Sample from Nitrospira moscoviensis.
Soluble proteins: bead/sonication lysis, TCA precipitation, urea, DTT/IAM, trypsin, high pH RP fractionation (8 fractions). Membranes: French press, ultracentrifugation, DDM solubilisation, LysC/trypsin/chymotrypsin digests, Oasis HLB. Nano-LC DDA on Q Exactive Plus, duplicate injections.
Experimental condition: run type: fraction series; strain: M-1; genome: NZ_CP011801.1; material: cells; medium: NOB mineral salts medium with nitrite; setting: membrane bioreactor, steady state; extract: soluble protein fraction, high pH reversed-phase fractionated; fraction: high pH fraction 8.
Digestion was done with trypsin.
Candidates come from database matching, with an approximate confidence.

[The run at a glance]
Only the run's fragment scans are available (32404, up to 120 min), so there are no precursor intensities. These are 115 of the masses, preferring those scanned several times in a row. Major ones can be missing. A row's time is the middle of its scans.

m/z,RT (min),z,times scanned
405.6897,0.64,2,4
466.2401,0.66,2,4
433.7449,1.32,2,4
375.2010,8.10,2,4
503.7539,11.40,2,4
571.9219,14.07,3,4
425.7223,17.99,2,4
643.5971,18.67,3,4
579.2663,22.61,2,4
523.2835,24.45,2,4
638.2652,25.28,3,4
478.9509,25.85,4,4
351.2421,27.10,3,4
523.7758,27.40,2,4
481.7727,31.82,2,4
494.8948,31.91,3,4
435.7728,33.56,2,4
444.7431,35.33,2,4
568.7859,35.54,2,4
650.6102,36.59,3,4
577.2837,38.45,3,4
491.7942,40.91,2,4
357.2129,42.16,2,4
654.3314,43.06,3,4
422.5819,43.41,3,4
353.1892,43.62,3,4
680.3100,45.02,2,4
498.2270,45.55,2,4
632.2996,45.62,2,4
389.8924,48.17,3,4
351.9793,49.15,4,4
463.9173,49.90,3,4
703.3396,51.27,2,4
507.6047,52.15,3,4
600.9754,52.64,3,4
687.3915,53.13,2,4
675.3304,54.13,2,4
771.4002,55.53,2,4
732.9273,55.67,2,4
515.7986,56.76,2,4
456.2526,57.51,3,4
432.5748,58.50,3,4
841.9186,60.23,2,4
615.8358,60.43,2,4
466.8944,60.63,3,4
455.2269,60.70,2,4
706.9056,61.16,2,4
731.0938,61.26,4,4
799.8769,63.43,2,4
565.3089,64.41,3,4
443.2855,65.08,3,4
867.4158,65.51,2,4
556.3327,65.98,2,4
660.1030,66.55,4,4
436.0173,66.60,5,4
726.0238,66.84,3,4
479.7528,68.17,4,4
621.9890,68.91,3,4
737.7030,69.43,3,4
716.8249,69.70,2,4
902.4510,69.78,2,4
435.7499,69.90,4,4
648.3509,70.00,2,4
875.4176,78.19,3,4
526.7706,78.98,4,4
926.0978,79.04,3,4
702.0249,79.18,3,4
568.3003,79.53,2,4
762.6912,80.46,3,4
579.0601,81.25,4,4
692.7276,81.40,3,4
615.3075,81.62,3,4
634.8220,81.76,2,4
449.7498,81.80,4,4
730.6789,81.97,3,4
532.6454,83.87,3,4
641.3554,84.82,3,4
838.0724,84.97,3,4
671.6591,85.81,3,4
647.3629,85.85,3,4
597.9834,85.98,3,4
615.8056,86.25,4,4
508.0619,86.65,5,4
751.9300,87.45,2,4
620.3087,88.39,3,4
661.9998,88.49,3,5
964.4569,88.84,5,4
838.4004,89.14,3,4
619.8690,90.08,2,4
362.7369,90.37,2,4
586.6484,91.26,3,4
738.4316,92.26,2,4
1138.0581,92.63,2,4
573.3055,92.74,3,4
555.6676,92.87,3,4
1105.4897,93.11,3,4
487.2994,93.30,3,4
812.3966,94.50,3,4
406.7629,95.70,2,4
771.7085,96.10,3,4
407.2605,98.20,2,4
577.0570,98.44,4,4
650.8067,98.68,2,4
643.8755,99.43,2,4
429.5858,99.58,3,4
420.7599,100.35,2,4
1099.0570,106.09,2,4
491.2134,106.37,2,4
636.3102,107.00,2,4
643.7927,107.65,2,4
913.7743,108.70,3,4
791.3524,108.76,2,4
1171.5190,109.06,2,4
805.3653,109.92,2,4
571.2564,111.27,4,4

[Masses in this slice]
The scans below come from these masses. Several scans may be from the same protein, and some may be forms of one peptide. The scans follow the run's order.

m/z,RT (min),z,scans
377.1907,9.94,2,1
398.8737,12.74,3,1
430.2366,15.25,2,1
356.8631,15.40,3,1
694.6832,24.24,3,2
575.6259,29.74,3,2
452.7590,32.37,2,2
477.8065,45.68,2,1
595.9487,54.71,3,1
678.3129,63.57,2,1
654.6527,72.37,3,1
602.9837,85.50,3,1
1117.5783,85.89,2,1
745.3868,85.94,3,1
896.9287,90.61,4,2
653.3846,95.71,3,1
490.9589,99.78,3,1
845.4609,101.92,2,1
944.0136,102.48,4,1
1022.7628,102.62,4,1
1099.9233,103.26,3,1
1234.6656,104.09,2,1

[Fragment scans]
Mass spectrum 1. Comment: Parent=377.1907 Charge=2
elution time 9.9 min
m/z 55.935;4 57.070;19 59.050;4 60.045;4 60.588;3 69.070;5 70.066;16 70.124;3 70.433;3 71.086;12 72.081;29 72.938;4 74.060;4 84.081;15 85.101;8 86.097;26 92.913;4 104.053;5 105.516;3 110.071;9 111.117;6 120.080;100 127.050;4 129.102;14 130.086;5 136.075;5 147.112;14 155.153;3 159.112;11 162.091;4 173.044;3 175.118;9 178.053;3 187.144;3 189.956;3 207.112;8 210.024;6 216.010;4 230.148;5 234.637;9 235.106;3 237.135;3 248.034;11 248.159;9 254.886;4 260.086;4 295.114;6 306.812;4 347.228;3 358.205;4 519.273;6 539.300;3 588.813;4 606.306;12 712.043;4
Ions assigned: y1 147.112, y2 248.159, y3 347.228, y5 519.273, y6 606.306, b2 235.106, y1-H2O 129.102, y1-NH3 130.086, y2-H2O 230.148, a2 207.112, int SGD 260.086, immonium S 60.045, immonium V 72.081, immonium T 74.060, immonium K-NH3 84.081, immonium F 120.080
Top hit: FSGDVTK
Reliability: confident, 99%

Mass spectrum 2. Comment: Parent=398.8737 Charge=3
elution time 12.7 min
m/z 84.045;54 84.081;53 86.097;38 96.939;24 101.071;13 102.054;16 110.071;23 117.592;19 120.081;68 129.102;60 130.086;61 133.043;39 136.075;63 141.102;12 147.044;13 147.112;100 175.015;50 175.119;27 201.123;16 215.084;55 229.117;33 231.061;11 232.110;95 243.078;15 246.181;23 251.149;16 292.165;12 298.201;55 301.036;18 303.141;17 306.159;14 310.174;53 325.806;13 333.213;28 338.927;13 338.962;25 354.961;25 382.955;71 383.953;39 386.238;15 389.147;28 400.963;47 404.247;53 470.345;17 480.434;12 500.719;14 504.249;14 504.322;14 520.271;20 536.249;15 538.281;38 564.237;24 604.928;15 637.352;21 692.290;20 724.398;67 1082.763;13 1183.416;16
Ions assigned: y1 147.112, y2 246.181, y3 333.213, y4 404.247, b4 564.237, b5 692.290, y1-H2O 129.102, y1-NH3 130.086, y4-H2O 386.238, b2-NH3 303.141, immonium E-H2O 84.045, immonium K-NH3 84.081, immonium Q 101.071, immonium E 102.054, immonium Y 136.075
Top hit: YRDEQVASVK
Reliability: confident, 99%

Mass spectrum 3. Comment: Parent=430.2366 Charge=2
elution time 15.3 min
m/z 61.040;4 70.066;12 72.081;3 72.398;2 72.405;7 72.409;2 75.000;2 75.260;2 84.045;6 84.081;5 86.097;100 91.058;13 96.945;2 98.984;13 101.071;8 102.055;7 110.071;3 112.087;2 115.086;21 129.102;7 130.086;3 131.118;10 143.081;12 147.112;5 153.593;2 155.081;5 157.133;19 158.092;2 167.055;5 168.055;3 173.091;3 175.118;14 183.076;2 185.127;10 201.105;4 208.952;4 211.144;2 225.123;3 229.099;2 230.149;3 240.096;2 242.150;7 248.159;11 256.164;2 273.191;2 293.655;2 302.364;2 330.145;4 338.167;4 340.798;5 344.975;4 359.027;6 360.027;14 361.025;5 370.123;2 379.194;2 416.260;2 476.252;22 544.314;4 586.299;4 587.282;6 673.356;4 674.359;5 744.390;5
Ions assigned: y1 147.112, y2 248.159, y3 379.194, y4 476.252, b2 143.081, b3 256.164, y1-H2O 129.102, y1-NH3 130.086, y2-H2O 230.149, y5-H2O 586.299, y5-NH3 587.282, y5-H2O^2+ 293.655, a2 115.086, int AL-CO 157.133, int AL 185.127, int PM-CO 201.105, int PM 229.099, int LQ 242.150, int PMT 330.145, immonium P 70.066, immonium Q-NH3 84.045, immonium K-NH3 84.081, immonium L/I 86.097, immonium Q 101.071
Top hit: AALQPMTK
Reliability: confident, 99%

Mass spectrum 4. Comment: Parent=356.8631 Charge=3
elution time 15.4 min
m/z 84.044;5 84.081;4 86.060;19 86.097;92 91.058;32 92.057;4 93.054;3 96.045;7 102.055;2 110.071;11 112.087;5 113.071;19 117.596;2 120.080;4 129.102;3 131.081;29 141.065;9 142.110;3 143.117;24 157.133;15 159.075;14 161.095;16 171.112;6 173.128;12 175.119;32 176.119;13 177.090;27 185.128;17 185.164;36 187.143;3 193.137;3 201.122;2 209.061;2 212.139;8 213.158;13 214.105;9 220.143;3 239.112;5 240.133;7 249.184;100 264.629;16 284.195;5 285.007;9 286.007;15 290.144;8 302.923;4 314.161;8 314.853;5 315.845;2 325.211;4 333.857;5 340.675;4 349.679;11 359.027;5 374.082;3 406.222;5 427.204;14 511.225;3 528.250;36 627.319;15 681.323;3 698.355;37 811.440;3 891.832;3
Ions assigned: y1 175.119, y2 290.144, y3 427.204, y3^2+ 214.105, y4 528.250, y4^2+ 264.629, y5 627.319, y5^2+ 314.161, y6 698.355, y6^2+ 349.679, y7 811.440, y7^2+ 406.222, b2 159.075, y4-NH3 511.225, y6-NH3 681.323, y6-H2O^2+ 340.675, b2-H2O 141.065, b3-H2O 240.133, a2 131.081, int AV-CO 143.117, int IA-CO 157.133, int AV 171.112, int TV-CO 173.128, int IA 185.128, int VI-CO 185.164, int TV 201.122, int VI 213.158, int TH 239.112, int VIA 284.195, immonium L/I 86.097, immonium H 110.071, immonium R-NH3 112.087
Top hit: GTVIAVTHDR
Reliability: confident, 99%

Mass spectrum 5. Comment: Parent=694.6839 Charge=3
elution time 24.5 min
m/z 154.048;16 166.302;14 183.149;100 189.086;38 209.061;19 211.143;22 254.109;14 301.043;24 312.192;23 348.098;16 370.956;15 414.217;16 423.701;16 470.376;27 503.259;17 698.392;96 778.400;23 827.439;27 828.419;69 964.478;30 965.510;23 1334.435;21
Ions assigned: y7 698.392, y8 827.439, y8^2+ 414.217, y9 964.478, y16^2+ 828.419, a2 189.086, int PI-CO 183.149, int PI 211.143, int PIT 312.192
Top hit: SEPITSTSTTIHEPPKGGSR
Reliability: tentative, 60%

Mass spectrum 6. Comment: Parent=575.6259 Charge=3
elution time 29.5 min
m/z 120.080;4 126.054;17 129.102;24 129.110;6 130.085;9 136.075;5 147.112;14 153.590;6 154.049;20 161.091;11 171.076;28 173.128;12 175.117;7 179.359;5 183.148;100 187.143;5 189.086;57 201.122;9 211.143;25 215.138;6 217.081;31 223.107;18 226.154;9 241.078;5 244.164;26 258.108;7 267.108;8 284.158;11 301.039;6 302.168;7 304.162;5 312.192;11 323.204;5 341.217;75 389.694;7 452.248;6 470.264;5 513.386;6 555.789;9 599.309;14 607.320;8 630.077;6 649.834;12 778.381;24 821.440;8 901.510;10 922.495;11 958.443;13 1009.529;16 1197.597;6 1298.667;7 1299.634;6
Ions assigned: y1 147.112, y2 244.164, y3 341.217, y4 470.264, y5 607.320, y5^2+ 304.162, y7 821.440, y8 922.495, y9 1009.529, y10^2+ 555.789, y11 1197.597, y11^2+ 599.309, y12 1298.667, y12^2+ 649.834, b2 217.081, y1-H2O 129.102, y1-NH3 130.085, y2-H2O 226.154, y3-H2O 323.204, y4-H2O 452.248, a2 189.086, int PI-CO 183.148, int IT-CO 187.143, int PI 211.143, int IT 215.138, int HE 267.108, int ITS-H2O 284.158, int ITS 302.168, int PIT 312.192
Top hit: SEPITSTSTTIHEPPK
Reliability: confident, 99%

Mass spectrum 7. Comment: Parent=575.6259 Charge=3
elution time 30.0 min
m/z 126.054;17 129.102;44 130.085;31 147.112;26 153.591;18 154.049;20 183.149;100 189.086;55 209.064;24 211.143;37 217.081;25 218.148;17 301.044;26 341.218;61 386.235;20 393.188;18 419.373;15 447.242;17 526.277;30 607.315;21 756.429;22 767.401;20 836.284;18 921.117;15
The same precursor as scan 6 and at about the same time. Recurring here: scan 6's b2, y1, y3 and y5.
Ions assigned: y1 147.112, y3 341.218, y5 607.315, b2 217.081, y1-H2O 129.102, y1-NH3 130.085, a2 189.086
Top hit: SEPITSTSTTIHEPPK
Reliability: fairly confident, 90%

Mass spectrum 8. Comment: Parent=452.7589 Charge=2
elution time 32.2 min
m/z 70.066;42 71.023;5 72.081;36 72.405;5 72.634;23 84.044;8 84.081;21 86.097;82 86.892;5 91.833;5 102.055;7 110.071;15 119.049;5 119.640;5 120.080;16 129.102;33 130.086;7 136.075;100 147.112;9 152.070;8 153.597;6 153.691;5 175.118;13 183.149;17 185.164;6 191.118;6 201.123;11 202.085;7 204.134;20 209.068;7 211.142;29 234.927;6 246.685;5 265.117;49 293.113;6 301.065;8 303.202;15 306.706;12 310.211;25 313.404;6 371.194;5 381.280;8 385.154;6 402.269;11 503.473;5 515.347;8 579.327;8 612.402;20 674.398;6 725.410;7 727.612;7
Ions assigned: y1 147.112, y2 204.134, y3 303.202, y4 402.269, y5 515.347, y6 612.402, y6^2+ 306.706, b2 293.113, y1-H2O 129.102, y1-NH3 130.086, a2 265.117, int PL-CO 183.149, int PL 211.142, int PLV 310.211, immonium P 70.066, immonium V 72.081, immonium E-H2O 84.044, immonium K-NH3 84.081, immonium L/I 86.097, immonium E 102.055, immonium Y 136.075
Top hit: YEPLVVGK
Reliability: confident, 99%

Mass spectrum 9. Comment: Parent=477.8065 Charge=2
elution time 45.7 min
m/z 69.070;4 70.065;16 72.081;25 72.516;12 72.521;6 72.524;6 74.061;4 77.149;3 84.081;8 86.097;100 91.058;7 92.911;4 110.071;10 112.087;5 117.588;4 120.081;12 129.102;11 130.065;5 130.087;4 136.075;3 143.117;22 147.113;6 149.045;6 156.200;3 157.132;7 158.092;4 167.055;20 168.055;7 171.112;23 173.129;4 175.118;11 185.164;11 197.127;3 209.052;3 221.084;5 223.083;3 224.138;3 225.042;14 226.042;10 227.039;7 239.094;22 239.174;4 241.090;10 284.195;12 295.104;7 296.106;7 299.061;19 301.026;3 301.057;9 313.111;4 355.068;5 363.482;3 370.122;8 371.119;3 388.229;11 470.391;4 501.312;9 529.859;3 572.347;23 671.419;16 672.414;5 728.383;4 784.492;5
Ions assigned: y1 175.118, y4 388.229, y5 501.312, y6 572.347, y7 671.419, y8 784.492, b2 171.112, b3 284.195, y1-NH3 158.092, a2 143.117, immonium V 72.081, immonium L/I 86.097, immonium R-NH3 112.087
Top hit: AVIVAIGVGR
Reliability: confident, 99%

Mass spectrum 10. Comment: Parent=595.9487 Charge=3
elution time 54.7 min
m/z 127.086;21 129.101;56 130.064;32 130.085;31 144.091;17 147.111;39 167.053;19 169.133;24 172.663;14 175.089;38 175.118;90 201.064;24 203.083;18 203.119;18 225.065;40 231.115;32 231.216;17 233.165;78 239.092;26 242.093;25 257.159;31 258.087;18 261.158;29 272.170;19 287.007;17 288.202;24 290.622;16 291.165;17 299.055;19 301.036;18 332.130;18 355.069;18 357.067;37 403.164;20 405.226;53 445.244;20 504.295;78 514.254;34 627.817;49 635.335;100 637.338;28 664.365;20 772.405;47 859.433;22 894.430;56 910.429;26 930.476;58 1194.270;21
Ions assigned: -
Top hit: unassigned

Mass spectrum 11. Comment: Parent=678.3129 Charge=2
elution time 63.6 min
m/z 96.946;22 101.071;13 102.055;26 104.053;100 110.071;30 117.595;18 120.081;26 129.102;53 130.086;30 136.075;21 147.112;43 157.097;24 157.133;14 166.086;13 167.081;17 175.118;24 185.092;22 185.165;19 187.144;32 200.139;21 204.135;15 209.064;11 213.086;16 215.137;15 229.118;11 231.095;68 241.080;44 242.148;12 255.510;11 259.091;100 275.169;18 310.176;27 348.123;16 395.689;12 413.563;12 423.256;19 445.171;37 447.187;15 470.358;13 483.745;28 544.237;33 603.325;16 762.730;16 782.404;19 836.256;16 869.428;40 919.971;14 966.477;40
Ions assigned: y1 147.112, y2 310.176, y3 423.256, y6 782.404, y7 869.428, y8 966.477, y8^2+ 483.745, b2 259.091, y1-H2O 129.102, y1-NH3 130.086, b2-H2O 241.080, a1 102.055, a2 231.095, int PS-CO 157.097, int PS-H2O 167.081, int PS 185.092, int EV 229.118, int EMPS 445.171, int SMEV 447.187, int PSMEV 544.237, immonium M 104.053, immonium Y 136.075
Top hit: EEMPSMEVLYK
Reliability: confident, 99%

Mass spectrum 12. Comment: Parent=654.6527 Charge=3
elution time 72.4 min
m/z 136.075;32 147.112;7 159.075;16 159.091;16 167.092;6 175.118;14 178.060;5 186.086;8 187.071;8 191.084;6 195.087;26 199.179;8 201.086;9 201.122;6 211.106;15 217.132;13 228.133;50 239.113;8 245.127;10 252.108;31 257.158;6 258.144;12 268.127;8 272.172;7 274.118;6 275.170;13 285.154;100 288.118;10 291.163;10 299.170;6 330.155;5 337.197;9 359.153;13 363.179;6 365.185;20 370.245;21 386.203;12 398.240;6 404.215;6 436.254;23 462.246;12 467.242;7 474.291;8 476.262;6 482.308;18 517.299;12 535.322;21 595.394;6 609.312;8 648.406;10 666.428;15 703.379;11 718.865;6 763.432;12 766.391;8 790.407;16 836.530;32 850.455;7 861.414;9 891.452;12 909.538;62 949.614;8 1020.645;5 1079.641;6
Ions assigned: y1 147.112, y2 275.170, y3 404.215, y4 517.299, y5 703.379, y6 790.407, y7 891.452, b2 195.087, b3 252.108, b5 462.246, b6 609.312, y2-H2O 257.158, y2-NH3 258.144, y3-H2O 386.203, a2 167.092, immonium Y 136.075, immonium W 159.091
Top hit: GHGIPFQGNYTSWLEQK
Reliability: confident, 99%
Another precursor seems to contribute: SAEAIGLAIPIPR [z=2] - b2 159.075, y1 175.118, y2 272.172, b3 288.118, b4 359.153, y4 482.308, y5 595.394, y6 666.428, y8 836.530, y9 949.614

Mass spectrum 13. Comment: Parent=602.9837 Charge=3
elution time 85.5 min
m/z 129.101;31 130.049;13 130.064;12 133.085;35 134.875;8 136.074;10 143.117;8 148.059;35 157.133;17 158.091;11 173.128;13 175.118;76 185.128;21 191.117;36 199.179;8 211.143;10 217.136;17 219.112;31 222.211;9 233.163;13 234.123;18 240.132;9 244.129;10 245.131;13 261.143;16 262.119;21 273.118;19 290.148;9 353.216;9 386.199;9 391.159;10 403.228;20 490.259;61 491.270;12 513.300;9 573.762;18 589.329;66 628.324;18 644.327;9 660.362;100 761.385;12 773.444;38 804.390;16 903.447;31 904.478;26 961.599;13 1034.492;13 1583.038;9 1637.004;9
Ions assigned: y1 175.118, y2 290.148, y3 403.228, y4 490.259, y5 589.329, y6 660.362, y7 773.444, y8 904.478, b2 262.119, b3 391.159, b7 804.390, b8 903.447, b9 1034.492, y1-NH3 158.091, y2-NH3 273.118, y3-NH3 386.199, a2 234.123, int LA-CO 157.133, int LA 185.128, int ML-CO 217.136, int KD 244.129, int ML 245.131
Top hit: NFEKDGLVMLAVSIDR
Reliability: confident, 99%

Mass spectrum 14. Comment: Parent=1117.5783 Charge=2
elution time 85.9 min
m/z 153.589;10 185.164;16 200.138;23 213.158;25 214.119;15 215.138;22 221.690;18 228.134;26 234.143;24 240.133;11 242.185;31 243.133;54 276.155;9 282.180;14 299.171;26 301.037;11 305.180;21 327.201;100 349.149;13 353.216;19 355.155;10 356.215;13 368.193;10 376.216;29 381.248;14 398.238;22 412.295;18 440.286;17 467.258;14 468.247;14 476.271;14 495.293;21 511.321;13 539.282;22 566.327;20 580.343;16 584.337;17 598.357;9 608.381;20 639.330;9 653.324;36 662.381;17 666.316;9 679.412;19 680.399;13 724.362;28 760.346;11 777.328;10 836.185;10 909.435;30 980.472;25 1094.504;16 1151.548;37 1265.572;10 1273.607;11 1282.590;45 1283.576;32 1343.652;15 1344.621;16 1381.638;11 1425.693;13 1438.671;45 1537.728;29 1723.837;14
Ions assigned: y2 234.143, y3 305.180, y4 376.216, y5 539.282, y6 653.324, y7 724.362, y9 909.435, y10 980.472, y11 1094.504, y12 1151.548, y13 1282.590, y14 1381.638, y15 1438.671, y16 1537.728, y18 1723.837, b2 213.158, b3 327.201, b4 440.286, b5 511.321, b6 598.357, y13-NH3 1265.572, b6-H2O 580.343, b7-H2O 679.412, b7-NH3 680.399, a2 185.164, int NI-CO 200.138, int VN 214.119, int NI 228.134, int NIA 299.171, int ANY 349.149, int VNIA 398.238
Top hit: IVNIASVVGVMGNAGQANYAASK
Reliability: confident, 99%

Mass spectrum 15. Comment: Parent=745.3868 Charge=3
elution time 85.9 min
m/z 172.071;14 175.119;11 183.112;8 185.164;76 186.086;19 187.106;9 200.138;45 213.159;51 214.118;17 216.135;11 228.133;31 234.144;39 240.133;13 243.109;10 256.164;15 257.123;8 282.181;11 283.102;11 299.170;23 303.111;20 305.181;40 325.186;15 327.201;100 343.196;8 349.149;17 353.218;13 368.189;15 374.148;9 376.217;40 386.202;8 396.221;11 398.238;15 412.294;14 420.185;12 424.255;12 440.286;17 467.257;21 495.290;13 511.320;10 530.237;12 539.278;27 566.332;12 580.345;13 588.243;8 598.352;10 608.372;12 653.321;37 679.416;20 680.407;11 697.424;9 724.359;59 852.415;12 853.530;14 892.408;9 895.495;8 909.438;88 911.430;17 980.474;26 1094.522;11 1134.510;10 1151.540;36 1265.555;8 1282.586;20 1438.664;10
The same neutral mass as scan 14, at another charge and at about the same time. Shared peaks include that scan's y6, y7, y9, y10, y11, y12, y13 and y15.
Ions assigned: y2 234.144, y3 305.181, y4 376.217, y5 539.278, y6 653.321, y7 724.359, y8 852.415, y9 909.438, y10 980.474, y11 1094.522, y12 1151.540, y13 1282.586, y15 1438.664, b2 213.159, b3 327.201, b4 440.286, b5 511.320, b6 598.352, b7 697.424, y2-H2O 216.135, y9-NH3 892.408, y12-NH3 1134.510, y13-NH3 1265.555, b6-H2O 580.345, b7-H2O 679.416, a2 185.164, int GN 172.071, int NA 186.086, int SV 187.106, int NI-CO 200.138, int VN 214.118, int NI 228.133, int GNA 243.109, int VVG 256.164, int AGQ 257.123, int NIA 299.170, int MGN 303.111, int SVVG 343.196, int ANY 349.149, int MGNA 374.148, int NIAS 386.202, int VNIA 398.238, int ANYA 420.185
Top hit: IVNIASVVGVMGNAGQANYAASK
Reliability: confident, 99%

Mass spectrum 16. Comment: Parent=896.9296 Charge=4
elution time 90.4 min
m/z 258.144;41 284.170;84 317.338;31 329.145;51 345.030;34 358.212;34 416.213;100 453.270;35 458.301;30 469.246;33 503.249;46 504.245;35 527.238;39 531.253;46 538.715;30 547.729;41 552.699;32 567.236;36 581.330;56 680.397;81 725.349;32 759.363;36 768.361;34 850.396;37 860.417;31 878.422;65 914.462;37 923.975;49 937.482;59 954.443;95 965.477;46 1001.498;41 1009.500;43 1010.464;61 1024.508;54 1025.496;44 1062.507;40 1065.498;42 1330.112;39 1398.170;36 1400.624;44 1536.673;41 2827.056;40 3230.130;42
Ions assigned: y2 284.170, y7 937.482, y7^2+ 469.246, y8 1024.508, y12^2+ 768.361, y16^2+ 954.443, b3 258.144, b9 878.422, b11 1062.507, y8-NH3^2+ 504.245, b6-H2O 531.253, b8-H2O 759.363, b9-H2O 860.417, int PFL 358.212
Top hit: VGTAGYVETPSPFLEQGLAMHDMQSPEQWIHK via the M+1 peak
Reliability: fairly confident, 90%

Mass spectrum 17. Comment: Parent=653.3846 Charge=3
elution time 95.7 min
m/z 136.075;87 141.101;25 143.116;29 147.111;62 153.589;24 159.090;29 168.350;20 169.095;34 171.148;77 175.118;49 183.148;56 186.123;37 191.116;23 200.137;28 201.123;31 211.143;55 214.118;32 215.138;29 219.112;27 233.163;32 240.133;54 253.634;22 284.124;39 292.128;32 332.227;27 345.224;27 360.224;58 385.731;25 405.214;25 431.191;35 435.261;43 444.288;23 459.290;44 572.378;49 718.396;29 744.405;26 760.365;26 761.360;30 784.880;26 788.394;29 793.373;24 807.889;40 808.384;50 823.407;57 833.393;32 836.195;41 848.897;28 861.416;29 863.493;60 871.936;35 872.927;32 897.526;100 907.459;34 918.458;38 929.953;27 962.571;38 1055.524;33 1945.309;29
Ions assigned: y1 147.111, y4 360.224, y5 459.290, y6 572.378, y8 863.493, y9 962.571, b9 897.526, int VGG 214.118, int YQL 405.214, immonium Y 136.075
Top hit: VPYKGPLAAVVYQLVGGVK
Reliability: fairly confident, 90%

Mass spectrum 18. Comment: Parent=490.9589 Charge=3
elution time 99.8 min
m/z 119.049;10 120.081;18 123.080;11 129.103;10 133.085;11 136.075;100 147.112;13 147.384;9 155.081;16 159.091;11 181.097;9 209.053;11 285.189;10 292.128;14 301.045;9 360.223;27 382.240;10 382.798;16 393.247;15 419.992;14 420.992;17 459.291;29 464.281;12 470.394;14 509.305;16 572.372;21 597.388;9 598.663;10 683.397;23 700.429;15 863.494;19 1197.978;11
Compared with scan 17, this peptide measures about 487.28 Da lighter. The peaks in common include scan 17's y1, y4, y5, y6 and y8.
Ions assigned: y1 147.112, y4 360.223, y5 459.291, y6 572.372, y7 700.429, y8 863.494, b2 155.081, b6 509.305, y1-H2O 129.103, y3-H2O 285.189, int YQ 292.128, immonium Y 136.075
Top hit: GPLAAVVYQLVGGVK
Reliability: confident, 99%

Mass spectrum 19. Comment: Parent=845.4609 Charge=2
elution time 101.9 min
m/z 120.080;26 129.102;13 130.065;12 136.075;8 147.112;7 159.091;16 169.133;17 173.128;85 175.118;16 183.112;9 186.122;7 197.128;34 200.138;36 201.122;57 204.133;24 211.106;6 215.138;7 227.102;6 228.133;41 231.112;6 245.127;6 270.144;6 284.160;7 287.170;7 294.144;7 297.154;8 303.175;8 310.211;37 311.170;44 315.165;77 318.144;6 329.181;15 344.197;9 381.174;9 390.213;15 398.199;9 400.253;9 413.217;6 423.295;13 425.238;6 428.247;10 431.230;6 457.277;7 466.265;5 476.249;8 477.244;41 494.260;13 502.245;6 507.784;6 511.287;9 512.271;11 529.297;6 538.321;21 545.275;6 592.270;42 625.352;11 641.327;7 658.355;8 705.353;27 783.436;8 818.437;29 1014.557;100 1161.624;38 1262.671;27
Ions assigned: y1 147.112, y2 204.133, y3 390.213, y4 477.244, y5 592.270, y6 705.353, y7 818.437, y9 1014.557, y9^2+ 507.784, y10 1161.624, y11 1262.671, b2 201.122, b3 315.165, b4 428.247, b5 529.297, y1-H2O 129.102, y2-H2O 186.122, b2-H2O 183.112, b3-H2O 297.154, b5-H2O 511.287, b5-NH3 512.271, b6-H2O 658.355, a2 173.128, a3 287.170, a4 400.253, int PV-CO 169.133, int PV 197.128, int LN-CO 200.138, int LT 215.138, int LN 228.133, int FP 245.127, int PVL 310.211, int NLT-H2O 311.170, int NLT 329.181, int FPV 344.197, int PVLI 423.295, int FPVL 457.277, int NLTF 476.249, int PVLID 538.321, int PVLIDS 625.352, immonium F 120.080, immonium W 159.091
Top hit: SLNLTFPVLIDSWGK
Reliability: confident, 99%

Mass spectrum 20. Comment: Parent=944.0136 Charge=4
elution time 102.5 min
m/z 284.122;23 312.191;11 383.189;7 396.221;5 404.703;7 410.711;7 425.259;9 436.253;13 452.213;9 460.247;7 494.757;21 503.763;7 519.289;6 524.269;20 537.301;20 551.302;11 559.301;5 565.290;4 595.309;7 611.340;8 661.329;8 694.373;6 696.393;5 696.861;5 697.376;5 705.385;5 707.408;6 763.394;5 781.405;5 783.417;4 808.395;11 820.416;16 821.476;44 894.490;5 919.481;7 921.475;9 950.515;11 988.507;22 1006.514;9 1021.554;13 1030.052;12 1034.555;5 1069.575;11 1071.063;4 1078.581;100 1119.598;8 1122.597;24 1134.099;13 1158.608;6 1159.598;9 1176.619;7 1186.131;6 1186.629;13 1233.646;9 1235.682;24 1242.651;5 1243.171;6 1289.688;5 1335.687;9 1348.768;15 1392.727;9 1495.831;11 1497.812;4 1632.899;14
Ions assigned: y3 425.259, y4 611.340, y6 821.476, y7 950.515, y8 1021.554, y9 1122.597, y10 1235.682, y11 1348.768, y12 1495.831, y13 1632.899, y17^2+ 1030.052, y18^2+ 1078.581, y20^2+ 1186.131, y21^2+ 1242.651, b4 396.221, b7 707.408, b12 1176.619, b13 1289.688, y18-H2O^2+ 1069.575, y19-NH3^2+ 1134.099, y21-H2O^2+ 1233.646, b12-H2O 1158.608, b12-NH3 1159.598, int PAD 284.122, int PIT 312.191, int PADV 383.189, int IPQP 436.253, int PPLTD 524.269, int PQPIT 537.301, int PITPAD 595.309, int PPLTDH 661.329, y20^2+ iso1 1186.629
Top hit: GIPQPITPADVSLLSQPPLTDHFILTAEPLWLHR
Reliability: confident, 99%

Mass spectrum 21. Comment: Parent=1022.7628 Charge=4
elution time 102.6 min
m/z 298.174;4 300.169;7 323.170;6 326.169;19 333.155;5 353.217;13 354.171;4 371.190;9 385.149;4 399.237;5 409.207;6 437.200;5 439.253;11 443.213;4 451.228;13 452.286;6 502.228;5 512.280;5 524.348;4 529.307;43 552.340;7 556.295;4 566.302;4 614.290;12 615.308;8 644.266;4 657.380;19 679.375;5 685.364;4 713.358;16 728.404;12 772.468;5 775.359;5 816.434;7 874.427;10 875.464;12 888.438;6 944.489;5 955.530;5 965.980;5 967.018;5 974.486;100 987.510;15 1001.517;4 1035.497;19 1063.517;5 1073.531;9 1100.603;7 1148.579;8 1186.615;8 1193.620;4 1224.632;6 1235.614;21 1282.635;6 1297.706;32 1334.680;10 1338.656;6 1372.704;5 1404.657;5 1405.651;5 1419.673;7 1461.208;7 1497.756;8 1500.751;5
Ions assigned: y4 566.302, y5 679.375, y6 816.434, y7 944.489, y8 1073.531, y9 1186.615, y10 1372.704, y11 1500.751, y21^2+ 1282.635, y23^2+ 1404.657, y24^2+ 1461.208, y24^3+ 974.486, b5 615.308, y22-NH3^2+ 1338.656, b22-H2O^2+ 1235.614, int PDI 326.169, int IQE 371.190, int PDIL 439.253, int MIQE 502.228, int PDILL 552.340
Top hit: LMIQEPDILLLDEPTNHLDAESVQWLEQHLQQYK via the M+1 peak
Reliability: fairly confident, 90%

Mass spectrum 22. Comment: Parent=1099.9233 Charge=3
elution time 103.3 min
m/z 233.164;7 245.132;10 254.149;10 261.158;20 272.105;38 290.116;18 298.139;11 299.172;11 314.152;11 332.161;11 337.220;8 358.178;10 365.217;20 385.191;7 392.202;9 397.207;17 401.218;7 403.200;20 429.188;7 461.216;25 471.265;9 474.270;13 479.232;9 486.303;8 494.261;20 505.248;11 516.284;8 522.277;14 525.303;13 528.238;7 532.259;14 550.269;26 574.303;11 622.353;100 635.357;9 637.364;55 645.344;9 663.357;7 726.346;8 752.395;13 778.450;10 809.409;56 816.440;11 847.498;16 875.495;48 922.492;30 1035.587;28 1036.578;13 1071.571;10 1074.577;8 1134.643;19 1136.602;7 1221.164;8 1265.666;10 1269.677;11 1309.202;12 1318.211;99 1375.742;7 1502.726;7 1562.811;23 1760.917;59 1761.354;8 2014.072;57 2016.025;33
Ions assigned: y5 637.364, y6 752.395, y7 809.409, y8 922.492, y9 1035.587, y10 1134.643, y14 1562.811, y16 1760.917, y19 2014.072, y20^2+ 1071.571, y23^2+ 1221.164, y24^2+ 1269.677, y25^2+ 1318.211, b3 290.116, b4 403.200, b5 550.269, b6 663.357, y25-H2O^2+ 1309.202, b3-H2O 272.105, b4-H2O 385.191, b5-H2O 532.259, b6-H2O 645.344, b20-NH3 2016.025, a6 635.357, int LF-CO 233.164, int ML 245.132, int PGV 254.149, int LF 261.158, int PAE 298.139, int SML-H2O 314.152, int SML 332.161, int LPPG 365.217, int PGLE 397.207, int SMLF 479.232, int PPGLE 494.261, int PGLEK 525.303, int PPGLEK 622.353
Top hit: ASMLFLPPGLEKPGVPTPAEMVILGDSVYLR
Reliability: confident, 99%

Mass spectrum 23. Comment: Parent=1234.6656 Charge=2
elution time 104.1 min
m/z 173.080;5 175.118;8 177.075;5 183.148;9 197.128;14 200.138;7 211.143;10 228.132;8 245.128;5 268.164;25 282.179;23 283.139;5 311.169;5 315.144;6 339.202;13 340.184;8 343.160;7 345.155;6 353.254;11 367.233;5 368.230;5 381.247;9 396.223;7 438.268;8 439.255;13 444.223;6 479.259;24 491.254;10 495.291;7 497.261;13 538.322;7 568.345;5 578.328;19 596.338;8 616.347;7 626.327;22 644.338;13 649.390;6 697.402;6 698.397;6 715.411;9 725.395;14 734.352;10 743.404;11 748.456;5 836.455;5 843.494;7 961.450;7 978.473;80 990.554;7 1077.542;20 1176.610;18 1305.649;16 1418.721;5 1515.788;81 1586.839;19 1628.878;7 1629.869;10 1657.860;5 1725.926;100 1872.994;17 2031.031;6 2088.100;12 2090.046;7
Ions assigned: y1 175.118, y5 491.254, y7 734.352, y9 978.473, y10 1077.542, y11 1176.610, y12 1305.649, y14 1515.788, y15 1628.878, y16 1725.926, y17 1872.994, b2 197.128, b3 268.164, b4 381.247, b5 438.268, b6 495.291, b7 596.338, b8 743.404, y9-NH3 961.450, b7-H2O 578.328, b8-H2O 725.395, a4 353.254, a7 568.345, a8 715.411, int PL-CO 183.148, int PL 211.143, int LGG 228.132, int FP 245.128, int PAL 282.179, int PALG 339.202, int PIE 340.184, int PALGG 396.223, int PIEV 439.255, int PIEVV 538.322, int PLPIEV 649.390, y15 iso1 1629.869
Top hit: VPALGGTFPLPIEVVPFGWGSTAR
Reliability: confident, 99%

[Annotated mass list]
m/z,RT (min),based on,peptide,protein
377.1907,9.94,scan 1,FSGDVTK,guaB
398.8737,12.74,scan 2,YRDEQVASVK,Uncharacterized protein (A0A0K2G8B8)
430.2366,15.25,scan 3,AALQPMTK,fabG
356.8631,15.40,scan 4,GTVIAVTHDR,yjjK
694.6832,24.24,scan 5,SEPITSTSTTIHEPPKGGSR (uncertain),"resA, if the peptide is right"
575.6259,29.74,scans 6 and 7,SEPITSTSTTIHEPPK,resA
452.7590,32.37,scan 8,YEPLVVGK,resA
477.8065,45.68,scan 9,AVIVAIGVGR,Uncharacterized protein (A0A0K2G8B8)
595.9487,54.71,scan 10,not assigned,-
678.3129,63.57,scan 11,EEMPSMEVLYK,resA
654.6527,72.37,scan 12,GHGIPFQGNYTSWLEQK,yjjK
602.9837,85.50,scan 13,NFEKDGLVMLAVSIDR,resA
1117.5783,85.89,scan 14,IVNIASVVGVMGNAGQANYAASK,fabG
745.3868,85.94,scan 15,IVNIASVVGVMGNAGQANYAASK,fabG
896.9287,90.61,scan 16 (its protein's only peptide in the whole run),VGTAGYVETPSPFLEQGLAMHDMQSPEQWIHK via the M+1 peak,Methyltransferase type 11 domain-containing protein (A0A0K2GG41) (rests on one peptide)
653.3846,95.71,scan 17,VPYKGPLAAVVYQLVGGVK,guaB
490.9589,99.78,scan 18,GPLAAVVYQLVGGVK,guaB
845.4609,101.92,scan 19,SLNLTFPVLIDSWGK,resA
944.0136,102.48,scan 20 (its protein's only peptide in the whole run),GIPQPITPADVSLLSQPPLTDHFILTAEPLWLHR,Arsenite methyltransferase (A0A0K2GIU5) (rests on one peptide)
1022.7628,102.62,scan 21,LMIQEPDILLLDEPTNHLDAESVQWLEQHLQQYK via the M+1 peak,yjjK
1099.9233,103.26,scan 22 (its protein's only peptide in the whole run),ASMLFLPPGLEKPGVPTPAEMVILGDSVYLR,Uncharacterized protein (A0A0K2GCI4) (rests on one peptide)
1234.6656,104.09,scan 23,VPALGGTFPLPIEVVPFGWGSTAR,rpiA

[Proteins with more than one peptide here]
- Scans 1, 17 and 18: 3 peptides of Inosine-5'-monophosphate dehydrogenase (guaB, A0A0K2G9X3). These scans cover residues 342-348 and 420-438 of its 488 residues.
- Scans 2 and 9: 2 peptides of Uncharacterized protein (NITMOv2_0744, A0A0K2G8B8). These scans cover residues 390-409 of its 666 residues.
- Scans 3, 14 and 15: 2 peptides of 3-oxoacyl-[acyl-carrier-protein] reductase (fabG, A0A0K2G836). These scans cover residues 123-130 and 136-158 of its 247 residues.
- Scans 4, 12 and 21: 3 peptides of Energy-dependent translational throttle protein EttA (yjjK, A0A0K2GK24). These scans cover residues 181-224 and 240-256 of its 560 residues.
- Scans 6, 7, 8, 11, 13 and 19: 5 peptides of Thiol-disulfide oxidoreductase ResA (resA, A0A0K2G859). These scans cover residues 2-17, 46-53, 92-118 and 131-145 of its 211 residues. Scan 5 may belong here too.